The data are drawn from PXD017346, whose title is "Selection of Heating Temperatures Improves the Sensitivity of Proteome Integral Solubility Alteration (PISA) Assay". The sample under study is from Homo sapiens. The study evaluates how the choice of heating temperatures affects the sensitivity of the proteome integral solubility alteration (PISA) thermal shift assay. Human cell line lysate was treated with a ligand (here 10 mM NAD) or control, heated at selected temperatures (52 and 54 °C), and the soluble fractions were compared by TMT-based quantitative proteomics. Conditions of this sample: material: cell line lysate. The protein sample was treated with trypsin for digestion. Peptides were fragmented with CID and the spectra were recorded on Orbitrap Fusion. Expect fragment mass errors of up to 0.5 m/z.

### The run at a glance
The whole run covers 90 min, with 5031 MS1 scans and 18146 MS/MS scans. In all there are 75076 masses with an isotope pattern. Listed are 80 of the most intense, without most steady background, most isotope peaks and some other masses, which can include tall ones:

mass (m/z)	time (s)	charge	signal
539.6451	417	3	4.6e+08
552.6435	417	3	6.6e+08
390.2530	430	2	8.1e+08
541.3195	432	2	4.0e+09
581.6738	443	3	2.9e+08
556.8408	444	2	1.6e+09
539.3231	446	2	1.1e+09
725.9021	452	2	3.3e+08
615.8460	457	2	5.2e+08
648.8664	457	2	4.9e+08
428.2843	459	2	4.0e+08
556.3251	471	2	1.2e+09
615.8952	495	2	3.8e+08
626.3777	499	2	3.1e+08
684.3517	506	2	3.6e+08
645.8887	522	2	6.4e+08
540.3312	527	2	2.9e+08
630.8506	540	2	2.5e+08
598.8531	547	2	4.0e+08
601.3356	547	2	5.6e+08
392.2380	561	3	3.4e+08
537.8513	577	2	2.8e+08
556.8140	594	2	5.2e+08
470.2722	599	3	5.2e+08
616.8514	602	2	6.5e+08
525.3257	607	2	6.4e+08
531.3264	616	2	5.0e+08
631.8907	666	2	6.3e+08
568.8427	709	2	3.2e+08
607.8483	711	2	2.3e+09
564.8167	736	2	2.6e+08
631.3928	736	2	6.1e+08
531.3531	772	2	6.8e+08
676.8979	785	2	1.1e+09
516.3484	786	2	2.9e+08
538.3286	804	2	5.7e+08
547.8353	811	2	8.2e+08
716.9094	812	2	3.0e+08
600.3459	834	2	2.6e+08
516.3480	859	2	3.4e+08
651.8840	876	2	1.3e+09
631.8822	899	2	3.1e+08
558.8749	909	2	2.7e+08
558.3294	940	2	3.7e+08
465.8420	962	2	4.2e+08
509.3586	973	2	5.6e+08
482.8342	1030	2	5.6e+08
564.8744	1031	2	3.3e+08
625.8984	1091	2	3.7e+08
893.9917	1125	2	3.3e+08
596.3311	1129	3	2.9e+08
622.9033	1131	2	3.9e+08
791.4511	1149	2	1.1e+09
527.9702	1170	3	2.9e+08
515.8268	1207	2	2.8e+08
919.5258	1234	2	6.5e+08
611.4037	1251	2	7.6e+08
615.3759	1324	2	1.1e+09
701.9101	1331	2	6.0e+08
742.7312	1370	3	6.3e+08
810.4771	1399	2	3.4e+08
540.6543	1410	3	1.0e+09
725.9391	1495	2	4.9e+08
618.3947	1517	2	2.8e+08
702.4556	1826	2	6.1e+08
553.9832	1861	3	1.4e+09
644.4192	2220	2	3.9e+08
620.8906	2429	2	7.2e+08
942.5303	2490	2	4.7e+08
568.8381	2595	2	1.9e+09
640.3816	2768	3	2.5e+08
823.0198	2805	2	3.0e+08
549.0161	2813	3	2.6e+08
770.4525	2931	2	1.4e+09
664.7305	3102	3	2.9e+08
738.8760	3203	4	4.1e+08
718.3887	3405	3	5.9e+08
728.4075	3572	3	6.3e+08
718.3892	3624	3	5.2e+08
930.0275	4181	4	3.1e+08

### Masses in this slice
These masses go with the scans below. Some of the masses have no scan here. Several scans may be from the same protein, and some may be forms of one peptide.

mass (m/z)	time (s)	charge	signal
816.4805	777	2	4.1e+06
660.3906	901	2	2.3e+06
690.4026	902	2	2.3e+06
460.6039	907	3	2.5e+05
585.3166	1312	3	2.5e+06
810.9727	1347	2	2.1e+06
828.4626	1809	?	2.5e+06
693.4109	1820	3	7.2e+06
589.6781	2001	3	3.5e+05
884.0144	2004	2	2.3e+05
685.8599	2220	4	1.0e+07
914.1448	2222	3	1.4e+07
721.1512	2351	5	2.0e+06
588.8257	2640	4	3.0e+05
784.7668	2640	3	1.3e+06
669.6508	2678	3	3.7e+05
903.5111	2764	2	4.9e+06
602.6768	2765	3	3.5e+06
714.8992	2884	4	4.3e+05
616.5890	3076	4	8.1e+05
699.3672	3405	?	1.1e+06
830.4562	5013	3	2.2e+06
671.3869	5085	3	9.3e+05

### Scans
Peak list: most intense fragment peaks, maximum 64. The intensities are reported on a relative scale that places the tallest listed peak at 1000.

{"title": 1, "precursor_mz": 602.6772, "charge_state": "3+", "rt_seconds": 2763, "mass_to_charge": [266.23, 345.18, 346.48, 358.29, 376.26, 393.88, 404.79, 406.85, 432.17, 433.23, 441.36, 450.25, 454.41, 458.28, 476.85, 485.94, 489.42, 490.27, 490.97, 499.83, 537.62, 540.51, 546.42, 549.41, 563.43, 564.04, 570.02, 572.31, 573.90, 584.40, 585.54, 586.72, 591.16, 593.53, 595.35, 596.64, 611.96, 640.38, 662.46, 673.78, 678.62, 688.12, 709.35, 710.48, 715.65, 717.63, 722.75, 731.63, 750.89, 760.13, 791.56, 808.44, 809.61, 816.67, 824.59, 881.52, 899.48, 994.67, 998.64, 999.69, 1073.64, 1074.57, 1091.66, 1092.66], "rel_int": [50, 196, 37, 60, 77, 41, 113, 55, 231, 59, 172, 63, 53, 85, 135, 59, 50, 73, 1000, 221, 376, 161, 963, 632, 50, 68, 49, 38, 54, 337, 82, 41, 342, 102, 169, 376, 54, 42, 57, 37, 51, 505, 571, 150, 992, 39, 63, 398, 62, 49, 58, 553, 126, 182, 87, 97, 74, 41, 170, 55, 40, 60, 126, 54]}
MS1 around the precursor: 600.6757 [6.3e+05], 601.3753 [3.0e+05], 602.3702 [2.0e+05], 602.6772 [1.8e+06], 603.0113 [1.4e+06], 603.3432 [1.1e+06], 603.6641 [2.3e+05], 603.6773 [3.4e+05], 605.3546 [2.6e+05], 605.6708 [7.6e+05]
Labelled peaks: 345.18: y3, 432.17: y4, 595.35: y5, 709.35: y6, 808.44: y7, 404.79: y7++, 454.41: y8++, 994.67: y9, 1091.66: y10, 546.42: y10++, 611.96: y11++, 584.40: b3, 899.48: b6, 998.64: b7, 499.83: b7++, 549.41: b8++, 688.12: b10++, 731.63: b11++, 816.67: b13++, 1074.57: y10-NH3, 881.52: b6-H2O, 490.97: b7-H2O++, 540.51: b8-H2O++, 750.89: b12-H2O++, 596.64: p-H2O+++, 433.23: y4 13C, 585.54: b3 13C, 710.48: y6 13C, 809.61: y7 13C, 999.69: b7 13C, 1092.66: y10 13C
Peptide call: [TMT6plex]-LLQMPSVVNYSGLR (very high, 99%)
Source protein: Inverted formin-2 (INF2, Q27J81)

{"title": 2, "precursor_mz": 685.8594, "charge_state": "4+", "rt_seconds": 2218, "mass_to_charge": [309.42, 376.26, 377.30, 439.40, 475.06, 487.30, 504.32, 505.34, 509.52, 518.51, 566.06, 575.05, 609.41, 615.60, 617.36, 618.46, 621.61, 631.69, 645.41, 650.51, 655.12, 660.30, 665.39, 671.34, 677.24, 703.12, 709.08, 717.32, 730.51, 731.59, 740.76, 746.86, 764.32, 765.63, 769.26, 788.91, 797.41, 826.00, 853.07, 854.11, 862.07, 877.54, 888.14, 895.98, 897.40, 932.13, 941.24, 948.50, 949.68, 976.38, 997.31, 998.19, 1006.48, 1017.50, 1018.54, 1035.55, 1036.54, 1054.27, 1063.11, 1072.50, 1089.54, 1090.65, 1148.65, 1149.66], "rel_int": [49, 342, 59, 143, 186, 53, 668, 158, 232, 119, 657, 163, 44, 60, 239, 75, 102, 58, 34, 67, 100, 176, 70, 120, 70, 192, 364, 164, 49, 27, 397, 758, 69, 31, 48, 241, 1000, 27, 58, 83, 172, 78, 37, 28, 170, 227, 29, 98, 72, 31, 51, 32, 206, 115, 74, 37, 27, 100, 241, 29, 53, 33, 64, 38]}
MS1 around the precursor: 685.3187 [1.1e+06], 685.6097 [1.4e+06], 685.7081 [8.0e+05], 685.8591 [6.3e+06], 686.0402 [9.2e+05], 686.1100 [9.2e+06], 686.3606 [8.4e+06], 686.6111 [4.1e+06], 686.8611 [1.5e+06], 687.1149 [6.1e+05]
Labelled peaks: 376.26: y1, 504.32: y2, 617.36: y3, 730.51: y4, 660.30: y12++, 717.32: y13++, 897.40: y16++, 764.32: b5, 877.54: b6, 439.40: b6++, 948.50: b7, 1035.55: b8, 518.51: b8++, 1148.65: b9, 740.76: b12++, 826.00: b15++, 487.30: y2-NH3, 1017.50: y19++ or b8-H2O, 377.30: y1 13C, 505.34: y2 13C, 618.46: y3 13C, 731.59: y4 13C, 949.68: b7 13C, 1036.54: b8 13C, 1149.66: b9 13C
Peptide call: [TMT6plex]-QGEYGLASIC[Carbamidomethyl]NGGGGASAMLIQK[TMT6plex] (very high, 99%)
Source protein: Acetyl-CoA acetyltransferase, mitochondrial (ACAT1, P24752)

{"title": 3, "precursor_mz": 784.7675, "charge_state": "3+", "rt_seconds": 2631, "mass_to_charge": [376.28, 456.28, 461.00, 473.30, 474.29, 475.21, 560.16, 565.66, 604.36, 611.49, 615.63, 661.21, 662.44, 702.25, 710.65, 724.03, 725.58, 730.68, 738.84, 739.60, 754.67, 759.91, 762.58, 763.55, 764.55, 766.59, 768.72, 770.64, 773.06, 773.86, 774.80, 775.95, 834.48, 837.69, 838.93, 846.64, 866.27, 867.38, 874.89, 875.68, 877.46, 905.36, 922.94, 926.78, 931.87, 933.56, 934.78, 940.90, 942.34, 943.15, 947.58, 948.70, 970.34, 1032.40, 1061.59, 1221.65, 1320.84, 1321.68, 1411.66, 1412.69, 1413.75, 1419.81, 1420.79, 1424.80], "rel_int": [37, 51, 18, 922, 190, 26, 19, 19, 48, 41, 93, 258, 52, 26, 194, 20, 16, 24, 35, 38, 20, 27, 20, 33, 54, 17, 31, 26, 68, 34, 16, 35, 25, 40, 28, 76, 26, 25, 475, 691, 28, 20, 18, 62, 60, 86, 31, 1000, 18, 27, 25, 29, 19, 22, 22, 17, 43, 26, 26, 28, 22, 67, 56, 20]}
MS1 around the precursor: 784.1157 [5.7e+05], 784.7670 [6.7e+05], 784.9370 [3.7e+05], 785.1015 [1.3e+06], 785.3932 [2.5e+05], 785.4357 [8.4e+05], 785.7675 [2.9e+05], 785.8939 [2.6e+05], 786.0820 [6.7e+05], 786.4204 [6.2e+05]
Labelled peaks: 376.28: y1, 473.30: y2, 604.36: y3, 933.56: y7, 759.91: y12++, 905.36: y15++, 763.55: b5, 834.48: b6, 947.58: b7, 1061.59: b8, 1221.65: b9, 611.49: b9++, 1320.84: b10, 1419.81: b11, 710.65: b11++, 846.64: b14++, 874.89: b15++, 940.90: b16++, 661.21: b10++ or y4, 474.29: y2 13C, 1321.68: b10 13C, 1420.79: b11 13C
Peptide call: [TMT6plex]-LISGYALNC[Carbamidomethyl]VVGSQGMPK[TMT6plex] (very high, 99%)
Source protein: T-complex protein 1 subunit alpha (TCP1, P17987)

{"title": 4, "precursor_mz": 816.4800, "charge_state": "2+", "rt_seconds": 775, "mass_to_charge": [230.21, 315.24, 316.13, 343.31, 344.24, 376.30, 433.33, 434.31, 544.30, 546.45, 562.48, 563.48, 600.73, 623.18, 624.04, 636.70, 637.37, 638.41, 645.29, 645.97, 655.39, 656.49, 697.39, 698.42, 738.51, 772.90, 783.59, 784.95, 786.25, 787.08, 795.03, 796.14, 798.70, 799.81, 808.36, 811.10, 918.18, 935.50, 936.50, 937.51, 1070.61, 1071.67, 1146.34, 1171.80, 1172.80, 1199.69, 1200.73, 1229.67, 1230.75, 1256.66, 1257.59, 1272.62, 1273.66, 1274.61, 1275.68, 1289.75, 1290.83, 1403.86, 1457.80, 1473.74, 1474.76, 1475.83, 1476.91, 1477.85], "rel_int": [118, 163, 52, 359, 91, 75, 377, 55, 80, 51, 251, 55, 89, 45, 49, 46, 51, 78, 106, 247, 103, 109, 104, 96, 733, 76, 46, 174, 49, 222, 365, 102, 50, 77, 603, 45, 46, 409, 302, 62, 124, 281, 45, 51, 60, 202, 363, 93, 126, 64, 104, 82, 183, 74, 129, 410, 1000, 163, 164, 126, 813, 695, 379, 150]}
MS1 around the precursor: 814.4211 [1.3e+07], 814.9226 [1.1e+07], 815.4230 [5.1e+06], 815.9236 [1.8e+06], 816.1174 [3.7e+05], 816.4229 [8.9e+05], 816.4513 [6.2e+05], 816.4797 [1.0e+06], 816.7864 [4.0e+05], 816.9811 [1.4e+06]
Labelled peaks: 376.30: y1, 433.33: y2, 562.48: y3, 935.50: y6, 546.45: y7++, 1289.75: y9, 645.29: y9++, 343.31: b1, 697.39: b4, 1070.61: b7, 1199.69: b8, 1256.66: b9, 544.30: y3-H2O, 1272.62: y9-NH3, 315.24: a1, 1171.80: a8, 808.36: p-NH3++, 434.31: y2 13C, 563.48: y3 13C, 936.50: y6 13C
Peptide call: [TMT6plex]-IPTRPFEEGK[TMT6plex] (very high, 99%)
Source protein: Golgi reassembly-stacking protein 2 (GORASP2, Q9H8Y8)

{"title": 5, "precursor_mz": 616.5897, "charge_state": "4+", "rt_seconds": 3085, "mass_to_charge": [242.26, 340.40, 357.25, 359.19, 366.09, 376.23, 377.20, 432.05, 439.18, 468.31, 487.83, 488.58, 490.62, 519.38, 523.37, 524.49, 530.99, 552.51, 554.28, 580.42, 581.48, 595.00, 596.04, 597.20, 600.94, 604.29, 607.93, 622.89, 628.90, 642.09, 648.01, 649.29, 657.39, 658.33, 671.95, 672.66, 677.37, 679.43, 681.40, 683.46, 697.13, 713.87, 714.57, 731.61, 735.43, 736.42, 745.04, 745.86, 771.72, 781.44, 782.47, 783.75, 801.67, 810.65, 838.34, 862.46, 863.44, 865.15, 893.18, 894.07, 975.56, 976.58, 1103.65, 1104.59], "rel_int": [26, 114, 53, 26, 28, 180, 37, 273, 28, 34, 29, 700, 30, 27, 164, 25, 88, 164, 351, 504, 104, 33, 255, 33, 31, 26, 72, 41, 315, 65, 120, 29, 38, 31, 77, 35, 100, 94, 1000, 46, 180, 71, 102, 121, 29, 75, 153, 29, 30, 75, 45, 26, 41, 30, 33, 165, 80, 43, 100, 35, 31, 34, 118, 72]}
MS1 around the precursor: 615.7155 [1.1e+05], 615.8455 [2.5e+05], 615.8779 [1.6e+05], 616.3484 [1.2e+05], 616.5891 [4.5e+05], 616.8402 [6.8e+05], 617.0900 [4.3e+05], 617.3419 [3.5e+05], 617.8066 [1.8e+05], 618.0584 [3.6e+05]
Labelled peaks: 376.23: y1, 523.37: y2, 580.42: y3, 679.43: y4, 519.38: y7++, 745.04: y11++, 801.67: y12++, 862.46: b8, 975.56: b9, 488.58: b9++, 1103.65: b10, 552.51: b10++, 600.94: b11++, 657.39: b12++, 893.18: b16++, 340.40: y4++ or b2-H2O, 377.20: y1 13C, 524.49: y2 13C, 581.48: y3 13C, 863.44: b8 13C, 1104.59: b10 13C
Peptide call: [TMT6plex]-AGGSASAMLQPLLDN[Deamidated]QVGFK[TMT6plex] (moderate, 70%); alternatively [TMT6plex]-AGGSASAMLQPLLDNQ[Deamidated]VGFK[TMT6plex] (very low, 20%); alternatively something else (very low, 10%)
Too few site-determining ions to place the modification firmly.
Source protein: Proteasome subunit beta type-1 (PSMB1, P20618)

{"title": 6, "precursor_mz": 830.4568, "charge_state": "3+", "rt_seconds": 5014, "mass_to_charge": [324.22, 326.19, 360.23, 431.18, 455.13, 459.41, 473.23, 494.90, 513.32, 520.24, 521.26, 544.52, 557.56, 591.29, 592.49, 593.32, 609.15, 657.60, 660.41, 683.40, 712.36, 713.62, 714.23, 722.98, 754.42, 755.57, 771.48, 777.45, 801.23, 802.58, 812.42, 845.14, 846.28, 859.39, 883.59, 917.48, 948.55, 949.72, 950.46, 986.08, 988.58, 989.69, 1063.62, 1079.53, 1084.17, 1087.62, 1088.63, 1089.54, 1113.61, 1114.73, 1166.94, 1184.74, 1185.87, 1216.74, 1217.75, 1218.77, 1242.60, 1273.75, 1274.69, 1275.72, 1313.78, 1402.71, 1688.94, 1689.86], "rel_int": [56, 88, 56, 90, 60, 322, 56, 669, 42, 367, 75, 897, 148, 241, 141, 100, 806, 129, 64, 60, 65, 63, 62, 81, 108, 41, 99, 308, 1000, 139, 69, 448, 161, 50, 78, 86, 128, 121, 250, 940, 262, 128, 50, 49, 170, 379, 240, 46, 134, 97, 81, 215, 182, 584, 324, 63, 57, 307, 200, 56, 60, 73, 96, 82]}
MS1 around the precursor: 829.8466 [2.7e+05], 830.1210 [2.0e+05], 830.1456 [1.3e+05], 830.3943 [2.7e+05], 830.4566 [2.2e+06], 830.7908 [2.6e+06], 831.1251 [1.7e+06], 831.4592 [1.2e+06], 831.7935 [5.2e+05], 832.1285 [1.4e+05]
Labelled peaks: 324.22: y3, 520.24: y5, 591.29: y6, 801.23: y8, 948.55: y9, 1063.62: y10, 1273.75: y12, 1402.71: y13, 513.32: b3, 660.41: b4, 917.48: b7, 459.41: b7++, 988.58: b8, 494.90: b8++, 1087.62: b9, 544.52: b9++, 1216.74: b10, 1313.78: b11, 657.60: b11++, 714.23: b12++, 771.48: b13++, 1688.94: b14, 845.14: b14++, 950.46: b16++, 521.26: y5 13C, 989.69: b8 13C, 1088.63: b9 13C, 1217.75: b10 13C, 1274.69: y12 13C, 1689.86: b14 13C
Peptide call: [TMT6plex]-IVAFADAAVEPIDFPIAPVYAA (very high, 99%)
Source protein: Acetyl-CoA acetyltransferase, mitochondrial (ACAT1, P24752)

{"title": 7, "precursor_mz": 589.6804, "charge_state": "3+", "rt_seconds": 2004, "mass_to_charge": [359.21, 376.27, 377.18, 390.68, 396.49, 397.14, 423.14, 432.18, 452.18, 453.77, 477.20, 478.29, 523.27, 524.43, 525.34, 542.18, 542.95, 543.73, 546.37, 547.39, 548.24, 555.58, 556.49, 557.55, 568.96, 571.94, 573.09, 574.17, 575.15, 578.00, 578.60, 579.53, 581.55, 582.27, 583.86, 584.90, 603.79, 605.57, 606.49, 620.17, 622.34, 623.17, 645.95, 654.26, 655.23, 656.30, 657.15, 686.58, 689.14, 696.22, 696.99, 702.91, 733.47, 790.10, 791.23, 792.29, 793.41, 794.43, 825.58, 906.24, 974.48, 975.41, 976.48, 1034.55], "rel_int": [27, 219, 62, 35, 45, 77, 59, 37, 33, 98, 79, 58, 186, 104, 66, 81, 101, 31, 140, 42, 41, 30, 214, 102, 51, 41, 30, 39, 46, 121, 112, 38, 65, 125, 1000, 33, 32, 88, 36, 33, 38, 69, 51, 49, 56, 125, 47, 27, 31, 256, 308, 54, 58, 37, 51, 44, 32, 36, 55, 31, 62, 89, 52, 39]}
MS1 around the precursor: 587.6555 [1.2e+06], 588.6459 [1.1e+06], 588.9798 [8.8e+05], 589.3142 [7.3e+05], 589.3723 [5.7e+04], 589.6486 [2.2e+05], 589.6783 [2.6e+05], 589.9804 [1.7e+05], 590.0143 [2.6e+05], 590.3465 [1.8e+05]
Labelled peaks: 376.27: y1, 477.20: y2, 605.57: y3, 582.27: b6++, 696.22: y8++ or b8++, 583.86: p-H2O+++, 606.49: y3 13C
Peptide call: [TMT6plex]-M[Oxidation]K[TMT6plex]GELEQTK[TMT6plex] (high, 85%); alternatively something else (very low, 15%)
Source protein: Pre-mRNA-splicing regulator WTAP (WTAP, Q15007)

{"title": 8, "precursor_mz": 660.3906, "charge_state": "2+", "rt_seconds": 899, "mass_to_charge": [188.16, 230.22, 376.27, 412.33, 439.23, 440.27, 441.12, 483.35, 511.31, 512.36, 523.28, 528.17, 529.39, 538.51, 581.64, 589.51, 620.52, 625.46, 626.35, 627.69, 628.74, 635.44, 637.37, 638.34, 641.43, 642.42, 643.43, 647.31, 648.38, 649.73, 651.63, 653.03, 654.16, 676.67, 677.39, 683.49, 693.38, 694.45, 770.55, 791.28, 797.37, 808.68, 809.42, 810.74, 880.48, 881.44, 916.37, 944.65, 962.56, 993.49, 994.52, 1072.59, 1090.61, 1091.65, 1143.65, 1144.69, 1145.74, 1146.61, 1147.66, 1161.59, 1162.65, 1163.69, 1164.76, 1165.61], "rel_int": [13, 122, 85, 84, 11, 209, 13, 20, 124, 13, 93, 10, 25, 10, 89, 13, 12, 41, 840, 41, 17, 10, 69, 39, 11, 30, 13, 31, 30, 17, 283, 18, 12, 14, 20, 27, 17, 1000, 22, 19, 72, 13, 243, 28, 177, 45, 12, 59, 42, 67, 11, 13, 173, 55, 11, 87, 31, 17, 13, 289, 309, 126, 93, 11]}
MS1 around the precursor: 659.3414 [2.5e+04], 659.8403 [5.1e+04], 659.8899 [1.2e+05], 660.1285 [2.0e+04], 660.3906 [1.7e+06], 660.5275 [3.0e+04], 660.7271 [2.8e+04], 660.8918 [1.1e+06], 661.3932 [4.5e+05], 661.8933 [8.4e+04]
Labelled peaks: 376.27: y1, 523.28: y2, 637.37: y3, 694.45: y4, 809.42: y5, 880.48: y6, 993.49: y7, 440.27: b2, 511.31: b3, 626.35: b4, 683.49: b5, 797.37: b6, 944.65: b7, 412.33: a2, 483.35: a3, 651.63: p-H2O++, 441.12: b2 13C, 512.36: b3 13C, 881.44: y6 13C, 994.52: y7 13C
Peptide call: [TMT6plex]-PLADGNFK[TMT6plex] (very high, 99%)
Source protein: DIS3-like exonuclease 2 (DIS3L2, Q8IYB7)

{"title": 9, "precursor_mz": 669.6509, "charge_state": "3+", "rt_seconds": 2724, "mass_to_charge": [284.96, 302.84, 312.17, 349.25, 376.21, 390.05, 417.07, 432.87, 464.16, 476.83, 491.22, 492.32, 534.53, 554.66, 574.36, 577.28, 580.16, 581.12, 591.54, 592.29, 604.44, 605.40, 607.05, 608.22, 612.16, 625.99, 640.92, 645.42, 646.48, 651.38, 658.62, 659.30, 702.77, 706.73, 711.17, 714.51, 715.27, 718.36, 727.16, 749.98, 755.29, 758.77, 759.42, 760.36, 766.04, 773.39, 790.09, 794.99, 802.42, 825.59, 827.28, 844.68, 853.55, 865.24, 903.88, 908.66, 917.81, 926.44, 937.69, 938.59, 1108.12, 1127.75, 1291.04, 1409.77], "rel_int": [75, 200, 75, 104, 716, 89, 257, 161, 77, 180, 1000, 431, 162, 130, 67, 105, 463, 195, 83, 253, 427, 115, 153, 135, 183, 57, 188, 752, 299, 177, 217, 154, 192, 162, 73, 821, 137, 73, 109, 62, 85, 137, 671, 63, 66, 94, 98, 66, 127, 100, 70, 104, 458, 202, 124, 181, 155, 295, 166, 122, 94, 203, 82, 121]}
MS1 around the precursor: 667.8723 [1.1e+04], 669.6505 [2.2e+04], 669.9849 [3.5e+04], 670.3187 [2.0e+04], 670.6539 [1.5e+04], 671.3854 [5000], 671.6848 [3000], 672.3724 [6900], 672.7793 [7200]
Labelled peaks: 376.21: y1, 491.22: y2, 604.44: y3, 302.84: y3++, 718.36: y4, 476.83: y6++, 577.28: y8++, 640.92: y9++, 714.51: y10++, 917.81: y13++, 417.07: b3, 580.16: b4, 727.16: b5, 926.44: b7, 464.16: b7++, 645.42: b10++, 702.77: b11++, 758.77: b12++, 284.96: b2-H2O, 554.66: b9-H2O++, 749.98: b12-H2O++, 827.28: a6, 492.32: y2 13C, 581.12: b4 13C, 605.40: y3 13C
Peptide call: [Acetyl]-MENYFQAEAYNLDK[TMT6plex] (very high, 99%)
Source protein: Zinc finger FYVE domain-containing protein 9 (ZFYVE9, O95405)

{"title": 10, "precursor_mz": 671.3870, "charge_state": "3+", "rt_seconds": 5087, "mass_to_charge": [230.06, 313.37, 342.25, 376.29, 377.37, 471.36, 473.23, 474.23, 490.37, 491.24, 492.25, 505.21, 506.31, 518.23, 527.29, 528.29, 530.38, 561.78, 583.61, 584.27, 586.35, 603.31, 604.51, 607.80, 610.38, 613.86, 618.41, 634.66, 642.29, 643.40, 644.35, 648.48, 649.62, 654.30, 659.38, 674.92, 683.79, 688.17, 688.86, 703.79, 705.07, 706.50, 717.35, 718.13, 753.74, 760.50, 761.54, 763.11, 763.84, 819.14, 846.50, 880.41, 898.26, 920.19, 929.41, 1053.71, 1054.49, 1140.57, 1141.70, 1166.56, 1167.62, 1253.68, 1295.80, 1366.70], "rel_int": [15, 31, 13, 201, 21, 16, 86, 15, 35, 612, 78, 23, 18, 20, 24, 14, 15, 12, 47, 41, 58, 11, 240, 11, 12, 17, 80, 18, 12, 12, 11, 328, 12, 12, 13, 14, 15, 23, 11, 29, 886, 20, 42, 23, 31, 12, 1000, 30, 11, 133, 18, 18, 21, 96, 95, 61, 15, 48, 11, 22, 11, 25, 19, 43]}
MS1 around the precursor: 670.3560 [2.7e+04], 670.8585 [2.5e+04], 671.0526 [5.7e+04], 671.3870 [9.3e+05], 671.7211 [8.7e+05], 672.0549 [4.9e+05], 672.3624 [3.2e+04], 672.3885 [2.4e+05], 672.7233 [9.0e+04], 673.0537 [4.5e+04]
Labelled peaks: none
Peptide call: no confident match

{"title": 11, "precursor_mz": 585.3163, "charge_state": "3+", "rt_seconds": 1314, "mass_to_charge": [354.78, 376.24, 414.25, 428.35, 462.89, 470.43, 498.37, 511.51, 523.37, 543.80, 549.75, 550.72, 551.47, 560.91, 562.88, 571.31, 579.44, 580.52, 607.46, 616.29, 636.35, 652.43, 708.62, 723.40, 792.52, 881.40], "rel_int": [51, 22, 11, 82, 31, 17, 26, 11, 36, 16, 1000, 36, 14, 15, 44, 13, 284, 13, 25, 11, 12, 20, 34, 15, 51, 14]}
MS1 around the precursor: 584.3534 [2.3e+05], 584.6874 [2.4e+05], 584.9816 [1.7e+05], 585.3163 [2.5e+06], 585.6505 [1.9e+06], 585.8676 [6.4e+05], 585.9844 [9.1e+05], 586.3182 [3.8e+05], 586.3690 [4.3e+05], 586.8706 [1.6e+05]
Labelled peaks: none
Peptide call: unknown

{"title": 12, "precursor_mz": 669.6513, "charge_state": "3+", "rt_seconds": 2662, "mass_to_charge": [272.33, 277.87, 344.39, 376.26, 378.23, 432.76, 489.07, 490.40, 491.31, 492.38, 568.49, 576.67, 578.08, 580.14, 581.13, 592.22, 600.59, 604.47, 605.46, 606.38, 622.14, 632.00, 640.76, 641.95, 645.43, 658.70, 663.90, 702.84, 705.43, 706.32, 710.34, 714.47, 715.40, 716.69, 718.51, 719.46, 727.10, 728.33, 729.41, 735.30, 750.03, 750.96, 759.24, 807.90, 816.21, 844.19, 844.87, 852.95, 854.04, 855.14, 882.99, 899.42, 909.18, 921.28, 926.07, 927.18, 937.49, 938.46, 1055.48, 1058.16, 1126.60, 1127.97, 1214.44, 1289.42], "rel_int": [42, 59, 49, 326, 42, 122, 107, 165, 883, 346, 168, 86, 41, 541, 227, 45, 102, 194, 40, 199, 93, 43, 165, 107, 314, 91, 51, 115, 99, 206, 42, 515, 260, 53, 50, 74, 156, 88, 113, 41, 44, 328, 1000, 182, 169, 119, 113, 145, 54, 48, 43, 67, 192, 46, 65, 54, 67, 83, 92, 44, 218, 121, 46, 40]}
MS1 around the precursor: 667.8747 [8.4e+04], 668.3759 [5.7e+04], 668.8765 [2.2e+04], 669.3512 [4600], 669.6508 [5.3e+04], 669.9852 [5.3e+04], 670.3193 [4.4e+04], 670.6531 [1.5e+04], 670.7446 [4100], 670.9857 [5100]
Same precursor as scan 9. Shared peaks include scan 9's b10++, b12++, y1, y2, y3, y4, y9++ and y10++.
Labelled peaks: 376.26: y1, 491.31: y2, 604.47: y3, 718.51: y4, 576.67: y8++, 640.76: y9++, 714.47: y10++, 852.95: y12++, 580.14: b4, 727.10: b5, 1055.48: b8, 1126.60: b9, 1289.42: b10, 645.43: b10++, 759.24: b12++, 816.21: b13++, 632.00: y9-H2O++, 705.43: y10-H2O++, 710.34: b5-NH3, 750.03: b12-H2O++, 663.90: p-H2O+++, 492.38: y2 13C, 581.13: b4 13C, 605.46: y3 13C
Peptide call: [Acetyl]-MENYFQAEAYNLDK[TMT6plex] (very high, 99%)
Source protein: Zinc finger FYVE domain-containing protein 9 (ZFYVE9, O95405)

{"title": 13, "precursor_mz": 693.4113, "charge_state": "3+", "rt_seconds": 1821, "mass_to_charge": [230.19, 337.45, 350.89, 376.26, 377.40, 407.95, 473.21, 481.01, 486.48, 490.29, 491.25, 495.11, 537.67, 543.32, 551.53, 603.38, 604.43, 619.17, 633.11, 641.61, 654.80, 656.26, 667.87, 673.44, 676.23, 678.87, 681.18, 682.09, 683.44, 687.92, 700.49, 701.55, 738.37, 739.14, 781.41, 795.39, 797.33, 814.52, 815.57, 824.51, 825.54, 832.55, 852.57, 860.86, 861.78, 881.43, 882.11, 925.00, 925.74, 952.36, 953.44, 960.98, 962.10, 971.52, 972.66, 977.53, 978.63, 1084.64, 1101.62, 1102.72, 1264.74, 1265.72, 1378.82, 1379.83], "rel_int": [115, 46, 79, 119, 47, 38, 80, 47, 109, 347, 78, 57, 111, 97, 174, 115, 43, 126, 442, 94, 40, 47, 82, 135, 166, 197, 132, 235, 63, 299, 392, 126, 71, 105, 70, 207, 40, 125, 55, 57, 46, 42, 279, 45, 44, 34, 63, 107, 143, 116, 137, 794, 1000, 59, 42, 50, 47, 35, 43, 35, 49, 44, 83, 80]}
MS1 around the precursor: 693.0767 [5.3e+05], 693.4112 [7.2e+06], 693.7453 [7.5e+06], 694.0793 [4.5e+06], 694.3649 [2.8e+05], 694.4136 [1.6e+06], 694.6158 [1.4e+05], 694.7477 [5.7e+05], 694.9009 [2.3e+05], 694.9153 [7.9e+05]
Labelled peaks: 376.26: y1, 490.29: y2, 603.38: y3, 700.49: y4, 350.89: y4++, 814.52: y5, 407.95: y5++, 977.53: y6, 619.17: y8++, 654.80: y9++, 781.41: y11++, 881.43: y13++, 673.44: b4, 337.45: b4++, 1101.62: b8, 551.53: b8++, 1264.74: b9, 633.11: b9++, 1378.82: b10, 738.37: b11++, 795.39: b12++, 473.21: y2-NH3, 683.44: y4-NH3, 824.51: b6-NH3, 971.52: b7-NH3, 1084.64: b8-NH3, 491.25: y2 13C, 604.43: y3 13C, 701.55: y4 13C, 815.57: y5 13C, 972.66: b7-NH3 13C, 1102.72: b8 13C, 1265.72: b9 13C, 1379.83: b10 13C
Peptide call: [TMT6plex]-SVTRPAFLYNPLNK[TMT6plex] (very high, 99%)
Source protein: UPF0690 protein C1orf52 (C1orf52, Q8N6N3)

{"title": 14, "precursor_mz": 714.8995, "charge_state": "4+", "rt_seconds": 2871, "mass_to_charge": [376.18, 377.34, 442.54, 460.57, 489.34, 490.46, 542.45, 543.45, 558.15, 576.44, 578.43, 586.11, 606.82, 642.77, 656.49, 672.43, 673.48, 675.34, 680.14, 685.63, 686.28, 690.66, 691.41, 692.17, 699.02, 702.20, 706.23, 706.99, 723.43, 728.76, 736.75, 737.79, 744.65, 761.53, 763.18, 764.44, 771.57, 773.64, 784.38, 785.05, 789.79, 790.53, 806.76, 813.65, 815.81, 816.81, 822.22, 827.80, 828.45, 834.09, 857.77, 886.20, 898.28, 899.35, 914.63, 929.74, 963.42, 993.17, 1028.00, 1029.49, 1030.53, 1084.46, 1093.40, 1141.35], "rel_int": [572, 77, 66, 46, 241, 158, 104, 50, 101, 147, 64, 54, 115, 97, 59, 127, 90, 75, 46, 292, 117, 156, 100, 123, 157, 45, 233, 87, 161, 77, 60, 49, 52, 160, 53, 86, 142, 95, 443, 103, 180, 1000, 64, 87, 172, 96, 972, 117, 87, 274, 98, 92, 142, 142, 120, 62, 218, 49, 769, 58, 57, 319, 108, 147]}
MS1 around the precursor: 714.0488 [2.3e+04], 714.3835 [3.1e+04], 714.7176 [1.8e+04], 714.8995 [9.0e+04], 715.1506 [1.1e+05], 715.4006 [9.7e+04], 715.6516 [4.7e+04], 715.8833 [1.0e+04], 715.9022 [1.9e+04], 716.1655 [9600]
Labelled peaks: 376.18: y1, 489.34: y2, 576.44: y3, 690.66: y4, 773.64: y11++, 790.53: y19+++, 771.57: b5, 656.49: b10++, 692.17: b11++, 834.09: b13++, 963.42: b15++, 1028.00: b16++, 1084.46: b17++, 1141.35: b18++, 672.43: y4-H2O or a4, 377.34: y1 13C
Peptide call: [TMT6plex]-EEVLALQAEVAQREEELNSLK[TMT6plex] (very high, 99%)
Source protein: Adenylyltransferase and sulfurtransferase MOCS3 (MOCS3, O95396)

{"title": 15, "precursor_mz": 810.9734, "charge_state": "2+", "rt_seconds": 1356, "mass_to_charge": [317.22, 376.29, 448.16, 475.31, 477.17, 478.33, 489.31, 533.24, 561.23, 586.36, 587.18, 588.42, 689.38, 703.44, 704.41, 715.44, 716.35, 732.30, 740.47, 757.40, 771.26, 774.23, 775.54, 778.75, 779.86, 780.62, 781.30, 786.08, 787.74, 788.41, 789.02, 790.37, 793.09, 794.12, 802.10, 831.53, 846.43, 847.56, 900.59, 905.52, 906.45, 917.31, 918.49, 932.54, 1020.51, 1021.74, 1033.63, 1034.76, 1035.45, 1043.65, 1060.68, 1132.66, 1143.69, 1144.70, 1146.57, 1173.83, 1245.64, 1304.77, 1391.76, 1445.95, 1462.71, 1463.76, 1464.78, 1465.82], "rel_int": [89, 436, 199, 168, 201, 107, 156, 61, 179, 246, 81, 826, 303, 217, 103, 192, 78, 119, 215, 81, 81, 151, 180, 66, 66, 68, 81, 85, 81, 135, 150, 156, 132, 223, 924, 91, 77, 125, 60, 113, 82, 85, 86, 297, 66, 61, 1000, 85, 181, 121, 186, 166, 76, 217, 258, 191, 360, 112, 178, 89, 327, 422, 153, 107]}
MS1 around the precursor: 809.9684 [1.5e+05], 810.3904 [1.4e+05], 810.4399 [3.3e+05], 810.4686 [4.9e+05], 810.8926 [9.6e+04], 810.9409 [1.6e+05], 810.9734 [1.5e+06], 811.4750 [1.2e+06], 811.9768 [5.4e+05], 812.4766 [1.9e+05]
Labelled peaks: 376.29: y1, 475.31: y2, 588.42: y3, 703.44: y4, 831.53: y5, 932.54: y6, 1060.68: y7, 1173.83: y8, 1304.77: y9, 317.22: b1, 448.16: b2, 561.23: b3, 689.38: b4, 790.37: b5, 918.49: b6, 1033.63: b7, 1146.57: b8, 1245.64: b9, 900.59: b6-H2O, 533.24: a3, 802.10: p-H2O++, 704.41: y4 13C, 1034.76: b7 13C
Peptide call: [TMT6plex]-SMLQTQDLVK[TMT6plex] (very high, 99%)
Source protein: Delta(3,5)-Delta(2,4)-dienoyl-CoA isomerase, mitochondrial (ECH1, Q13011)

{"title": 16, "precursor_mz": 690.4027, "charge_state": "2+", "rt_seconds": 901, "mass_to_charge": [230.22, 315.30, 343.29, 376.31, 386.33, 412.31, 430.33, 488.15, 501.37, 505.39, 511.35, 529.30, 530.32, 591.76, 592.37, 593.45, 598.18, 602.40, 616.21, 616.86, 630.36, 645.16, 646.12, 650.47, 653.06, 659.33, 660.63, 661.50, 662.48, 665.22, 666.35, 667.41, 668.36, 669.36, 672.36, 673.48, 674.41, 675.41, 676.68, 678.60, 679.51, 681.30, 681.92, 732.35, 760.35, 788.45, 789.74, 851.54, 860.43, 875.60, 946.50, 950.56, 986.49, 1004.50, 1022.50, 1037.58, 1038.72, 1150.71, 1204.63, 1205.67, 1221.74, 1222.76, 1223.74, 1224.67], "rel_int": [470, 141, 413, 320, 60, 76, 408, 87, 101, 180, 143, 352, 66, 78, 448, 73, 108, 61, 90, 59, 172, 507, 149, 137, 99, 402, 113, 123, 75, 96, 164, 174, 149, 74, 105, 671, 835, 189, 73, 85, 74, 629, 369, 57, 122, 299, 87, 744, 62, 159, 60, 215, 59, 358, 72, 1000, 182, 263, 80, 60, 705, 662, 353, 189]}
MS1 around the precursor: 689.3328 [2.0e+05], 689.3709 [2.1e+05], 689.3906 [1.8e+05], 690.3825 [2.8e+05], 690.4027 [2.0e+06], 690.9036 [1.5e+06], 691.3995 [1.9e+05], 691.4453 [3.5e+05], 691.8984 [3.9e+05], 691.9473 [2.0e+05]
Labelled peaks: 376.31: y1, 505.39: y2, 592.37: y3, 851.54: y5, 950.56: y6, 1037.58: y7, 343.29: b1, 430.33: b2, 529.30: b3, 788.45: b5, 875.60: b6, 1004.50: b7, 412.31: b2-H2O, 511.35: b3-H2O, 986.49: b7-H2O, 315.30: a1, 501.37: a3, 681.30: p-H2O++, 530.32: b3 13C, 593.45: y3 13C, 1038.72: y7 13C
Peptide call: [TMT6plex]-LSVC[Carbamidomethyl]VSEK[TMT6plex] (very high, 99%)
Source protein: DIS3-like exonuclease 2 (DIS3L2, Q8IYB7)

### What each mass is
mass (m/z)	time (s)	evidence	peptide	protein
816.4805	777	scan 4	[TMT6plex]-IPTRPFEEGK[TMT6plex]	GORASP2
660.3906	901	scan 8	[TMT6plex]-PLADGNFK[TMT6plex]	DIS3L2
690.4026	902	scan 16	[TMT6plex]-LSVC[Carbamidomethyl]VSEK[TMT6plex]	DIS3L2
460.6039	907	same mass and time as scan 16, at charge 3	[TMT6plex]-LSVC[Carbamidomethyl]VSEK[TMT6plex]	DIS3L2
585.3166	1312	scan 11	unassigned	-
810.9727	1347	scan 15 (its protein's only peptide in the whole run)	[TMT6plex]-SMLQTQDLVK[TMT6plex]	ECH1 (rests on one peptide)
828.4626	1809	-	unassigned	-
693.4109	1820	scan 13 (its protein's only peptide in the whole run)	[TMT6plex]-SVTRPAFLYNPLNK[TMT6plex]	C1orf52 (rests on one peptide)
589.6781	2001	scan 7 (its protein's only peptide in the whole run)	[TMT6plex]-M[Oxidation]K[TMT6plex]GELEQTK[TMT6plex]	WTAP (rests on one peptide)
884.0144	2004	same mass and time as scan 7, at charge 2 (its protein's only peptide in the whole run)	[TMT6plex]-M[Oxidation]K[TMT6plex]GELEQTK[TMT6plex]	WTAP (rests on one peptide)
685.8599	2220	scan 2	[TMT6plex]-QGEYGLASIC[Carbamidomethyl]NGGGGASAMLIQK[TMT6plex]	ACAT1
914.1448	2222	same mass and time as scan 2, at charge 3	[TMT6plex]-QGEYGLASIC[Carbamidomethyl]NGGGGASAMLIQK[TMT6plex]	ACAT1
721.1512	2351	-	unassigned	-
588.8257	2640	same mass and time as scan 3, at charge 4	[TMT6plex]-LISGYALNC[Carbamidomethyl]VVGSQGMPK[TMT6plex]	TCP1
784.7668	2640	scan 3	[TMT6plex]-LISGYALNC[Carbamidomethyl]VVGSQGMPK[TMT6plex]	TCP1
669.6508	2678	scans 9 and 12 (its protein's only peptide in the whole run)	[Acetyl]-MENYFQAEAYNLDK[TMT6plex]	ZFYVE9 (rests on one peptide)
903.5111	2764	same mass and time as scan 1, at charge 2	[TMT6plex]-LLQMPSVVNYSGLR	INF2
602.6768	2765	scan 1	[TMT6plex]-LLQMPSVVNYSGLR	INF2
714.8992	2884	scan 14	[TMT6plex]-EEVLALQAEVAQREEELNSLK[TMT6plex]	MOCS3
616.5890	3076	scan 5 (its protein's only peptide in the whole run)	[TMT6plex]-AGGSASAMLQPLLDN[Deamidated]QVGFK[TMT6plex] (site uncertain)	PSMB1 (rests on one peptide)
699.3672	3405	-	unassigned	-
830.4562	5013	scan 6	[TMT6plex]-IVAFADAAVEPIDFPIAPVYAA	ACAT1
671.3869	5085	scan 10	unassigned	-

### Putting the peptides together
- Scans 2 and 6: 2 peptides of Acetyl-CoA acetyltransferase, mitochondrial (ACAT1, P24752). These scans cover residues 312-333 and 404-426 of its 427 residues.
- Scans 8 and 16: 2 peptides of DIS3-like exonuclease 2 (DIS3L2, Q8IYB7). These scans cover residues 193-200 and 398-405 of its 885 residues.